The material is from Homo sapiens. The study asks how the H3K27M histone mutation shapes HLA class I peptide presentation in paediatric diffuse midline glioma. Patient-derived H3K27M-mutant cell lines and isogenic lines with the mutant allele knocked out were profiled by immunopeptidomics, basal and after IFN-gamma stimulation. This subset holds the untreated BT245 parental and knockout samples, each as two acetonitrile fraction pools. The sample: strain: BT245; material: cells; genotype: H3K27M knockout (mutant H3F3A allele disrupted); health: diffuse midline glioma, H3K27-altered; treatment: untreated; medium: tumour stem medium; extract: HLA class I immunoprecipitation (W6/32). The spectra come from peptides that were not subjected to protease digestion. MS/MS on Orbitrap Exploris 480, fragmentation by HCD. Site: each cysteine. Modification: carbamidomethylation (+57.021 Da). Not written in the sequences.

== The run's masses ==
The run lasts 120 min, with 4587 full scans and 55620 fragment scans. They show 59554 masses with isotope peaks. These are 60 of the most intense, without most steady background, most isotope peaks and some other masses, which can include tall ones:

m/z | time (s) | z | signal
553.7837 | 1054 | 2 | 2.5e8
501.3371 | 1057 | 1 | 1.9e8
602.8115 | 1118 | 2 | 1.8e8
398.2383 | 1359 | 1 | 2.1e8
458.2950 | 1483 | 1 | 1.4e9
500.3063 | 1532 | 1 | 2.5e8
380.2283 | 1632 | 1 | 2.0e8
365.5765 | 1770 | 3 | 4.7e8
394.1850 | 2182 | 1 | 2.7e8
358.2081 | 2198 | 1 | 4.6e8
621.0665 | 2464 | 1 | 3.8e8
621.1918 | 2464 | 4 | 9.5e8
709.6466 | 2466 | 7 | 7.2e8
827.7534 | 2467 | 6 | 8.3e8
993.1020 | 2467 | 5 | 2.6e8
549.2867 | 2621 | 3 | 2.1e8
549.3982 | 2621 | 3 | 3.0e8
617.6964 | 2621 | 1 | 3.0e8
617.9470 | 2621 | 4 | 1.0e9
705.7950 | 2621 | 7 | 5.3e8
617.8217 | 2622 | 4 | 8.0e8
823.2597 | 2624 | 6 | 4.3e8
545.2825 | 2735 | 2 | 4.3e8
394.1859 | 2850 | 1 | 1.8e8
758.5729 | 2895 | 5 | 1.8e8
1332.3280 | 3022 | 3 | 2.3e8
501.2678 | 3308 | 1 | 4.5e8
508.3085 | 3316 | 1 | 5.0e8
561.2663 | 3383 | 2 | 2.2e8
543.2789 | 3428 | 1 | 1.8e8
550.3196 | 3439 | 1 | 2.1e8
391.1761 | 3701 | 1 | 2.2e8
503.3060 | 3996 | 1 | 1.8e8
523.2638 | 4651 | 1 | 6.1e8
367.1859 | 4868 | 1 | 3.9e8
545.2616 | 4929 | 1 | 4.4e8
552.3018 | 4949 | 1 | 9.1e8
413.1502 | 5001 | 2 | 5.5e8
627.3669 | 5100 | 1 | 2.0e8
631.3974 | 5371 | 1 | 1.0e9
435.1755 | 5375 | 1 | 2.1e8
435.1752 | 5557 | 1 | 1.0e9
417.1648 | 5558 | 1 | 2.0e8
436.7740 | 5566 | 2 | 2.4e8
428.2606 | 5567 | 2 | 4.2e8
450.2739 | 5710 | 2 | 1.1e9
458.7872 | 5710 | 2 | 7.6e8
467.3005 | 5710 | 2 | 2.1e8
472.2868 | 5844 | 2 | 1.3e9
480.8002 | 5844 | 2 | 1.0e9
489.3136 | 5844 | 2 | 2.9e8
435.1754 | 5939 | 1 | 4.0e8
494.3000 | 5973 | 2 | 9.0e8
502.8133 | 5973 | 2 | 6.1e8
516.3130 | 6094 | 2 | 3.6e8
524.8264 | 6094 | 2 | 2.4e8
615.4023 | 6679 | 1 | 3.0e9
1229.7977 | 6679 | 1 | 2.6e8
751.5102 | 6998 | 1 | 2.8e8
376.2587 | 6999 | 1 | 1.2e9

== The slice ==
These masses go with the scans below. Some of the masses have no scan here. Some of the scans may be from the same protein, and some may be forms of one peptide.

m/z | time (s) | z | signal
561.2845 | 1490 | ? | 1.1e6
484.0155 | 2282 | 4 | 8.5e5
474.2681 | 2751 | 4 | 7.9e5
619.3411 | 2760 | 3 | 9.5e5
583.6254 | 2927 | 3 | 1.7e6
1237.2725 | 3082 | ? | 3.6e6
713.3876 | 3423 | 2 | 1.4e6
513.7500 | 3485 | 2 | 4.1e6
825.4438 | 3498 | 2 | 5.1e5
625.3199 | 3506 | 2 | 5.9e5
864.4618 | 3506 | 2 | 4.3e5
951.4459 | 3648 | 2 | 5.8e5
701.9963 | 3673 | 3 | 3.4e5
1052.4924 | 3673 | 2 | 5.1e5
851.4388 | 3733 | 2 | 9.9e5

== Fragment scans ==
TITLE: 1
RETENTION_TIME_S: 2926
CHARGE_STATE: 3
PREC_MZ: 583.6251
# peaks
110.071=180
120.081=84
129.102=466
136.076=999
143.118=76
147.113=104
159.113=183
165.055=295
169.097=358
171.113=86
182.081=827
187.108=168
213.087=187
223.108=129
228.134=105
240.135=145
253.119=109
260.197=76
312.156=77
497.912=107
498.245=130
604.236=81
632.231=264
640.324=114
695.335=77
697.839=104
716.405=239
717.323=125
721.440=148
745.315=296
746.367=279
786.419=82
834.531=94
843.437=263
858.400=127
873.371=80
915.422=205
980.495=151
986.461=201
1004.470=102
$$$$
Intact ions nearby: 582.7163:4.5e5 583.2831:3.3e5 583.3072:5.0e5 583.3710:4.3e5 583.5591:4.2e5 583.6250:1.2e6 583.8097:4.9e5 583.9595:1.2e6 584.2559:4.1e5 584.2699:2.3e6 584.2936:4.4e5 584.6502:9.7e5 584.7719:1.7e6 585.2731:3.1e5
Shortlist:
* VSAPDVEAHGPEWNLK - very strong, 99%
Peak annotations: 110.071 = imm. H; 129.102 = y(1)-H2O; 147.113 = y(1); 159.113 = a(2); 169.097 = b(2)-H2O; 187.108 = b(2); 240.135 = b(3)-H2O; 260.197 = y(2); 312.156 = internal PDV; 497.912 = y(13)+++; 498.245 = y(13)+++ iso1; 640.324 = y(11)++; 697.839 = y(12)++; 746.367 = y(13)++; 786.419 = y(6); 843.437 = y(7); 980.495 = y(8)

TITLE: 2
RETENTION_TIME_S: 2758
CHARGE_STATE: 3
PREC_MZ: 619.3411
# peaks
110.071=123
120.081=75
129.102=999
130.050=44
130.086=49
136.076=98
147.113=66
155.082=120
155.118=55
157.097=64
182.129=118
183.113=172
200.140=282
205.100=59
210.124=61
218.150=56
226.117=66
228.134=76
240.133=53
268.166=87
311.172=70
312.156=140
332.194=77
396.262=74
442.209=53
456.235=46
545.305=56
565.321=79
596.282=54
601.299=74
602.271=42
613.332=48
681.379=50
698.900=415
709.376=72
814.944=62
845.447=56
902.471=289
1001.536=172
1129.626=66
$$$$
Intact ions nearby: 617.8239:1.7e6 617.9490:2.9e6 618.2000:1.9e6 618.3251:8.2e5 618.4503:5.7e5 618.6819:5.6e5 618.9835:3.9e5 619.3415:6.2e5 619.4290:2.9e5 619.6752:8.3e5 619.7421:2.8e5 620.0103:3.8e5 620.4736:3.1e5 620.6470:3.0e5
Shortlist:
* QVTMPGIKVGGSGVNVNAK - very strong, 99%
Peak annotations: 129.102 = y(1)-H2O; 130.086 = y(1)-NH3; 147.113 = y(1); 155.082 = internal PG; 157.097 = internal VG; 200.140 = a(2); 210.124 = b(2)-H2O; 218.150 = y(2); 228.134 = b(2); 268.166 = internal PGI; 311.172 = b(3)-H2O; 312.156 = b(3)-NH3; 332.194 = y(3); 396.262 = internal PGIK; 442.209 = b(4)-H2O; 545.305 = y(5); 565.321 = y(12)++; 596.282 = b(6)-H2O; 613.332 = precursor-H2O+++; 698.900 = y(15)++; 709.376 = b(7)-H2O; 814.944 = y(17)++; 845.447 = y(9); 902.471 = y(10); 1001.536 = y(11); 1129.626 = y(12)

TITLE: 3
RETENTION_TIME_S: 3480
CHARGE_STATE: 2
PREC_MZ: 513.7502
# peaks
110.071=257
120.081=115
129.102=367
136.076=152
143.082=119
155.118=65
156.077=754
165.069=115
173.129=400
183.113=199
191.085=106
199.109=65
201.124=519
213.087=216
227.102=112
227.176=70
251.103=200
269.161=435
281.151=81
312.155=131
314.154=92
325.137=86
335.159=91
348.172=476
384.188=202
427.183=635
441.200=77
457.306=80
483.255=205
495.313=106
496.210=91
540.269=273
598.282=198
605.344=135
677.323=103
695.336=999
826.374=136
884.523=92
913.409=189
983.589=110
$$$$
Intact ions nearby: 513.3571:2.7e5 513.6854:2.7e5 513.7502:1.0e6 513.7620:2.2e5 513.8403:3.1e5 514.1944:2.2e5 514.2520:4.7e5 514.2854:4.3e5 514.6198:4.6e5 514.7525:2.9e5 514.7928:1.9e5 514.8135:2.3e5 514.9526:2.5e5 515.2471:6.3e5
Shortlist:
* ISMPDVDLH - very strong, 99%
Peak annotations: 110.071 = imm. H; 156.077 = y(1); 173.129 = a(2); 183.113 = b(2)-H2O; 201.124 = b(2); 213.087 = internal PD; 269.161 = y(2); 312.155 = internal PDV; 314.154 = b(3)-H2O; 348.172 = y(6)++; 384.188 = y(3); 427.183 = internal PDVD; 483.255 = y(4); 540.269 = internal PDVDL; 598.282 = y(5); 677.323 = y(6)-H2O; 695.336 = y(6); 826.374 = y(7); 913.409 = y(8)

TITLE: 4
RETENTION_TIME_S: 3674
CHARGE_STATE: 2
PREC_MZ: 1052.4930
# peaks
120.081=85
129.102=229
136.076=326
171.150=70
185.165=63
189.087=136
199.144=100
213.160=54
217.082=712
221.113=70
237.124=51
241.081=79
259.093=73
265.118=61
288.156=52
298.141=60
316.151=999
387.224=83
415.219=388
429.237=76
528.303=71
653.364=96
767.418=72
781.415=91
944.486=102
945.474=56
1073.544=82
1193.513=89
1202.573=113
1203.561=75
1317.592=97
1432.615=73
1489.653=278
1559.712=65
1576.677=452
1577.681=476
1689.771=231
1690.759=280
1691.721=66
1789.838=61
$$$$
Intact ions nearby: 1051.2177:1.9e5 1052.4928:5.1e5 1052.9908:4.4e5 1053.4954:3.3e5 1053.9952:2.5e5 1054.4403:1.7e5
Shortlist:
* SEVVLSGDDEEYQRIYTT - very strong, 99%
Peak annotations: 136.076 = imm. Y; 171.150 = internal VV-CO; 185.165 = internal VL-CO; 189.087 = a(2); 199.144 = internal VV; 213.160 = internal VL; 217.082 = b(2); 221.113 = y(2); 237.124 = internal YT-CO; 241.081 = internal EE-H2O; 259.093 = internal EE; 265.118 = internal YT; 288.156 = a(3); 298.141 = b(3)-H2O; 316.151 = b(3); 387.224 = a(4); 415.219 = b(4); 528.303 = b(5); 653.364 = y(5); 781.415 = y(6); 944.486 = y(7); 1073.544 = y(8); 1202.573 = y(9); 1317.592 = y(10); 1432.615 = y(11); 1489.653 = y(12); 1576.677 = y(13); 1577.681 = y(13) iso1; 1689.771 = y(14)

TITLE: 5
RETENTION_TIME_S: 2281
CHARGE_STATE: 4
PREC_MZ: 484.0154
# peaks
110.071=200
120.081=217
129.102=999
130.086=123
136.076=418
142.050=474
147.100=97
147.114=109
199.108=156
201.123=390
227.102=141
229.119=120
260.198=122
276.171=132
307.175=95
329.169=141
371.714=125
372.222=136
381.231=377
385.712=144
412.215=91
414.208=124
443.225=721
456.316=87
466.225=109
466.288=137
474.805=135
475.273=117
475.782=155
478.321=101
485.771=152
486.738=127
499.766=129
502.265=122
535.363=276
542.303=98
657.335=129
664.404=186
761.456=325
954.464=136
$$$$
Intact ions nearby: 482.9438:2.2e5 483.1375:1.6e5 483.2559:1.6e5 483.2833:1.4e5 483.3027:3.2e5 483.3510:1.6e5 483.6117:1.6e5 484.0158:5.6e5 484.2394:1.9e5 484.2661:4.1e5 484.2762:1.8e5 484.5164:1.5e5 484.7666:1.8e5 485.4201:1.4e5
Shortlist:
* REGAKDIDISSPEFKIK - very strong, 99%
Peak annotations: 120.081 = imm. F; 129.102 = y(1)-H2O; 130.086 = y(1)-NH3; 147.114 = y(1); 199.108 = internal PE-CO; 201.123 = internal IS; 227.102 = internal PE; 229.119 = internal DI; 260.198 = y(2); 276.171 = internal FK; 329.169 = b(6)++; 372.222 = y(6)-H2O++; 381.231 = y(6)++; 385.712 = b(7)++; 414.208 = b(4); 443.225 = b(8)++; 499.766 = b(9)++; 502.265 = internal PEFK; 535.363 = y(4); 542.303 = b(5); 657.335 = b(6); 664.404 = y(5); 761.456 = y(6)

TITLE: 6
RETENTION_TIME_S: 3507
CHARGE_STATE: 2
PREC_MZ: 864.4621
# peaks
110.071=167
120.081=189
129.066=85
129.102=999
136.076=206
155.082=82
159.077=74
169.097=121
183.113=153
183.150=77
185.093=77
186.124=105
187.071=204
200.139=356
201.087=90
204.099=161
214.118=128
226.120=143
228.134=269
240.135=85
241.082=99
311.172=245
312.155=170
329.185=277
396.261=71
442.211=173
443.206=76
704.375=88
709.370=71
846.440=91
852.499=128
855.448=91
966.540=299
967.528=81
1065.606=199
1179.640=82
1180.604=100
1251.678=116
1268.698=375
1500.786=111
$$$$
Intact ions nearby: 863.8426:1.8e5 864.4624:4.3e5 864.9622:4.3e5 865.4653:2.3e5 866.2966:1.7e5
Shortlist:
* QVTMPGIKVGGSGVNVNA - weak, 60%
Peak annotations: 155.082 = internal PG; 186.124 = internal VN-CO; 187.071 = y(2)-NH3; 200.139 = a(2); 204.099 = y(2); 214.118 = internal VN; 228.134 = b(2); 311.172 = b(3)-H2O; 312.155 = b(3)-NH3; 329.185 = b(3); 396.261 = internal PGIK; 442.211 = b(4)-H2O; 704.375 = b(15)-H2O++; 709.370 = b(7)-H2O; 855.448 = precursor-H2O++; 1251.678 = y(14)-NH3; 1268.698 = y(14); 1500.786 = y(16)

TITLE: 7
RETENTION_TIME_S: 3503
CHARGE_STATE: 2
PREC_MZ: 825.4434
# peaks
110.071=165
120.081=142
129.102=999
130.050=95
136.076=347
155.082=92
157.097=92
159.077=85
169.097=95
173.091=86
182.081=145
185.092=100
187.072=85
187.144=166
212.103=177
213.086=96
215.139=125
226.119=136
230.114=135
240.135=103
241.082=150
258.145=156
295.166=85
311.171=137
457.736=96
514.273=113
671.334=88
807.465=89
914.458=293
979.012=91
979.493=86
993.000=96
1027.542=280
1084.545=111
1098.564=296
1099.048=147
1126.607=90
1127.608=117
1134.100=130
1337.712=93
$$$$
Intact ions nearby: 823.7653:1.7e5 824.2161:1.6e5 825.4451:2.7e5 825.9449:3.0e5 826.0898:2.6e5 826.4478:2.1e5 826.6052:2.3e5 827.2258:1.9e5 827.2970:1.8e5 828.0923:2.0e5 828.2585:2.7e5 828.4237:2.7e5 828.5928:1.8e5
Shortlist:
* TGVVKEGDQIVGATIY - very strong, 99%
Peak annotations: 136.076 = imm. Y; 159.077 = b(2); 182.081 = y(1); 212.103 = internal GAT-H2O; 230.114 = internal GAT; 240.135 = b(3)-H2O; 258.145 = b(3); 295.166 = y(2); 457.736 = b(9)++; 514.273 = b(10)++; 914.458 = b(9); 1027.542 = b(10); 1126.607 = b(11); 1127.608 = b(11) iso1; 1337.712 = b(14)-H2O

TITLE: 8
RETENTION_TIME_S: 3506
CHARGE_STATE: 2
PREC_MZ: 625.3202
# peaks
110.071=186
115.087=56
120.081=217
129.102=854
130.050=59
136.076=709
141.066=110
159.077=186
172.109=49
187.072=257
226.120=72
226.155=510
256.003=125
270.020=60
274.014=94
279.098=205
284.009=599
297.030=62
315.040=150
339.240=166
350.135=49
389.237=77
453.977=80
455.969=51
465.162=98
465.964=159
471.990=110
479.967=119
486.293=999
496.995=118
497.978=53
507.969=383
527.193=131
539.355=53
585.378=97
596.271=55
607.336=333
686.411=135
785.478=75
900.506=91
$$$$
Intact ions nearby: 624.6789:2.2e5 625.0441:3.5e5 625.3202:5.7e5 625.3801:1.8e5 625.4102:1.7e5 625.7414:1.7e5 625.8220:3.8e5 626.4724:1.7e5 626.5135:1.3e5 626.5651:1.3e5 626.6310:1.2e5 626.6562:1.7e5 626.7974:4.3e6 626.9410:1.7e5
Shortlist:
* GEYDVTVPKLE - very strong, 99%
Peak annotations: 130.050 = y(1)-H2O; 136.076 = imm. Y; 159.077 = a(2); 187.072 = b(2); 339.240 = internal PKL; 350.135 = b(3); 389.237 = y(3); 465.162 = b(4); 486.293 = y(4); 686.411 = y(6); 785.478 = y(7); 900.506 = y(8)

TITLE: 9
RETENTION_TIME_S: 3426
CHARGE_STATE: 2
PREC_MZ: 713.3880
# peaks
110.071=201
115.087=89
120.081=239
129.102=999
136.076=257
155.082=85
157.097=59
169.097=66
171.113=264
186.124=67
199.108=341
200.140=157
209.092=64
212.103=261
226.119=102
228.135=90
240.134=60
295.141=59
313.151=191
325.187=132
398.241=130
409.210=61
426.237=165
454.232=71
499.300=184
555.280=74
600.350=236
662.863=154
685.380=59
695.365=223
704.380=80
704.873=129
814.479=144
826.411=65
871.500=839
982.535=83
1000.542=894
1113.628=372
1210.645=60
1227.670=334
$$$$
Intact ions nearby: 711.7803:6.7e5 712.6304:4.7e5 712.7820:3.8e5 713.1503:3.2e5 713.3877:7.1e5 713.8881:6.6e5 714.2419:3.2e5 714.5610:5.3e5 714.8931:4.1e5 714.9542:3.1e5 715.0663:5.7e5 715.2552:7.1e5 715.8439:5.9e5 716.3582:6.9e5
Shortlist:
* TPNLEGTLTGPRLG - very strong, 99%
Peak annotations: 155.082 = internal GP; 171.113 = a(2); 199.108 = b(2); 200.140 = internal NL-CO; 212.103 = internal PN; 228.135 = internal NL; 295.141 = b(3)-H2O; 313.151 = b(3); 325.187 = internal PNL; 398.241 = a(4); 409.210 = b(4)-NH3; 426.237 = b(4); 454.232 = internal PNLE; 499.300 = y(5); 555.280 = b(5); 600.350 = y(6); 662.863 = y(13)++; 704.380 = precursor-H2O++; 704.873 = precursor-NH3++; 814.479 = y(8); 871.500 = y(9); 982.535 = y(10)-H2O; 1000.542 = y(10); 1113.628 = y(11); 1210.645 = y(12)-NH3; 1227.670 = y(12)

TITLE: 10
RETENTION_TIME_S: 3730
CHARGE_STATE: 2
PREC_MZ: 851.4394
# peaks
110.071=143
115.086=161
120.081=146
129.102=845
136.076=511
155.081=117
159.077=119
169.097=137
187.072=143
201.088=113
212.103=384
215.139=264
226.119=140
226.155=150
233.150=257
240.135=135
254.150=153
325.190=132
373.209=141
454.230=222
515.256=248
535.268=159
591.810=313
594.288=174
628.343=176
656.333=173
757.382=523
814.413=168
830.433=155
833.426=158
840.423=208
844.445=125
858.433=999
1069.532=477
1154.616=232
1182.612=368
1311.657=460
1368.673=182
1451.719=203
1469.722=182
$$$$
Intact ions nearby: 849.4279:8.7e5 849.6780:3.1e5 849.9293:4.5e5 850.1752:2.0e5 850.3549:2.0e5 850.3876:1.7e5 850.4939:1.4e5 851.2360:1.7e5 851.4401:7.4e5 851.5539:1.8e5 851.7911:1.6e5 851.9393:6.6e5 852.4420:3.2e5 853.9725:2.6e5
Shortlist:
* GSRVDIETPNLEGTLT - very strong, 99%
Peak annotations: 159.077 = internal GT; 187.072 = internal EG; 212.103 = internal PN; 215.139 = y(2)-H2O; 233.150 = y(2); 325.190 = internal PNL; 373.209 = y(4)-H2O; 454.230 = internal PNLE; 515.256 = b(5); 535.268 = b(10)++; 591.810 = b(11)++; 628.343 = b(6); 656.333 = b(12)++; 757.382 = b(7); 814.413 = y(15)-NH3++; 830.433 = a(8); 840.423 = b(8)-H2O; 844.445 = y(8); 858.433 = b(8); 1069.532 = b(10); 1154.616 = a(11); 1182.612 = b(11); 1311.657 = b(12); 1368.673 = b(13); 1451.719 = b(14)-H2O; 1469.722 = b(14)

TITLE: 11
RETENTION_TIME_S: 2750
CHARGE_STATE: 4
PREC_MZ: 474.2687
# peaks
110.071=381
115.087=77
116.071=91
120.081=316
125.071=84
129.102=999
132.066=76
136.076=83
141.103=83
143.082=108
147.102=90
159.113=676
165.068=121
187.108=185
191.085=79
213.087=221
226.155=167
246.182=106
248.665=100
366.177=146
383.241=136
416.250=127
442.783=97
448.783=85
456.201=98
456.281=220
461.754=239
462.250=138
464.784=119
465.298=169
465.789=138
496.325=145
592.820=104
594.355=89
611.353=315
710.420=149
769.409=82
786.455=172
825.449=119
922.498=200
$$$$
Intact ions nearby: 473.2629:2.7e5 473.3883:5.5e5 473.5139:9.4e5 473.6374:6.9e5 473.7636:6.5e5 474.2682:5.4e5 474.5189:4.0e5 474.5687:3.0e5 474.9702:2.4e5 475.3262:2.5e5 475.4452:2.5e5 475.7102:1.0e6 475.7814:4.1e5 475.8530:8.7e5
Shortlist:
* SVKTPKISMPDVDLHVK - very strong, 99%
Peak annotations: 110.071 = imm. H; 129.102 = y(1)-H2O; 159.113 = a(2); 187.108 = b(2); 213.087 = internal PD; 226.155 = internal PK; 246.182 = y(2); 248.665 = y(4)++; 366.177 = internal DLH; 383.241 = y(3); 416.250 = b(4); 461.754 = y(8)++; 496.325 = y(4); 592.820 = b(11)++; 611.353 = y(5); 710.420 = y(6); 825.449 = y(7); 922.498 = y(8)

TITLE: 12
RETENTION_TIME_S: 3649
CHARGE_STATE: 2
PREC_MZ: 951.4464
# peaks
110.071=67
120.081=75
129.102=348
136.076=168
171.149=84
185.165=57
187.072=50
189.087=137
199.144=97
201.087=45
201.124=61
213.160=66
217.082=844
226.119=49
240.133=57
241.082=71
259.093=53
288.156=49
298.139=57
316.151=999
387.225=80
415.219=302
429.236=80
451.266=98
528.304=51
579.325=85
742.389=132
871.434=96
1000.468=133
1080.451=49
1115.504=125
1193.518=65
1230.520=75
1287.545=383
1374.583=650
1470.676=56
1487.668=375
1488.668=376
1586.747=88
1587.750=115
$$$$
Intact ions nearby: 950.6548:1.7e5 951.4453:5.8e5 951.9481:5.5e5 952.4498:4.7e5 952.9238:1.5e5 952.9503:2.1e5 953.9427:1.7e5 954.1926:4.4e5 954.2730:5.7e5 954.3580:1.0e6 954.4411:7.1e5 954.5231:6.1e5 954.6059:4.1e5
Compared with scan 4, the neutral mass is about 202.09 Da lighter. Shared peaks include scan 4's b(2), b(3), b(4) and b(5). Shifted by that mass: scan 4's y(5) to 451.266 (y(3) here), y(6) to 579.325 (y(4) here), y(7) to 742.389 (y(5) here), y(8) to 871.434 (y(6) here), y(9) to 1000.468 (y(7) here).
Shortlist:
* SEVVLSGDDEEYQRIY - very strong, 99%
Peak annotations: 136.076 = imm. Y; 171.149 = internal VV-CO; 185.165 = internal VL-CO; 189.087 = a(2); 199.144 = internal VV; 201.124 = internal LS; 213.160 = internal VL; 217.082 = b(2); 241.082 = internal EE-H2O; 259.093 = internal EE; 288.156 = a(3); 298.139 = b(3)-H2O; 316.151 = b(3); 387.225 = a(4); 415.219 = b(4); 451.266 = y(3); 528.304 = b(5); 579.325 = y(4); 742.389 = y(5); 871.434 = y(6); 1000.468 = y(7); 1115.504 = y(8); 1230.520 = y(9); 1287.545 = y(10); 1374.583 = y(11); 1487.668 = y(12); 1488.668 = y(12) iso1; 1586.747 = y(13); 1587.750 = y(13) iso1

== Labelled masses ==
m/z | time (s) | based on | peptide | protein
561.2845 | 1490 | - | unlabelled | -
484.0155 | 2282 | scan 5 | REGAKDIDISSPEFKIK | AHNAK
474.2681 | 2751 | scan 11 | SVKTPKISMPDVDLHVK | AHNAK
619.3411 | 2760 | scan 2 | QVTMPGIKVGGSGVNVNAK | AHNAK
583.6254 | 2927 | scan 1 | VSAPDVEAHGPEWNLK | AHNAK
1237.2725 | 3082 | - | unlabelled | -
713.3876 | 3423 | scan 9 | TPNLEGTLTGPRLG | AHNAK
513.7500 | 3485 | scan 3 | ISMPDVDLH | AHNAK
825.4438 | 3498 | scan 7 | TGVVKEGDQIVGATIY | AHNAK
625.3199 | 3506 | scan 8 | GEYDVTVPKLE | AHNAK
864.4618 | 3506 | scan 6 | QVTMPGIKVGGSGVNVNA (uncertain) | AHNAK, if the peptide is right
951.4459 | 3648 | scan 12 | SEVVLSGDDEEYQRIY | AHNAK
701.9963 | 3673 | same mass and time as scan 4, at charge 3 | SEVVLSGDDEEYQRIYTT | AHNAK
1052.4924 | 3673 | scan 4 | SEVVLSGDDEEYQRIYTT | AHNAK
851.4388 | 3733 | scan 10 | GSRVDIETPNLEGTLT | AHNAK

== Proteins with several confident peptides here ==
- Scans 1, 2, 3, 4, 5, 7, 8, 9, 10, 11 and 12: 11 peptides of Neuroblast differentiation-associated protein AHNAK (AHNAK, Q09666). These scans cover residues 46-61, 110-127, 167-183, 245-263, 538-558, 612-627, 691-707 and 713-723 of its 5890 residues. Scan 6 may belong here too.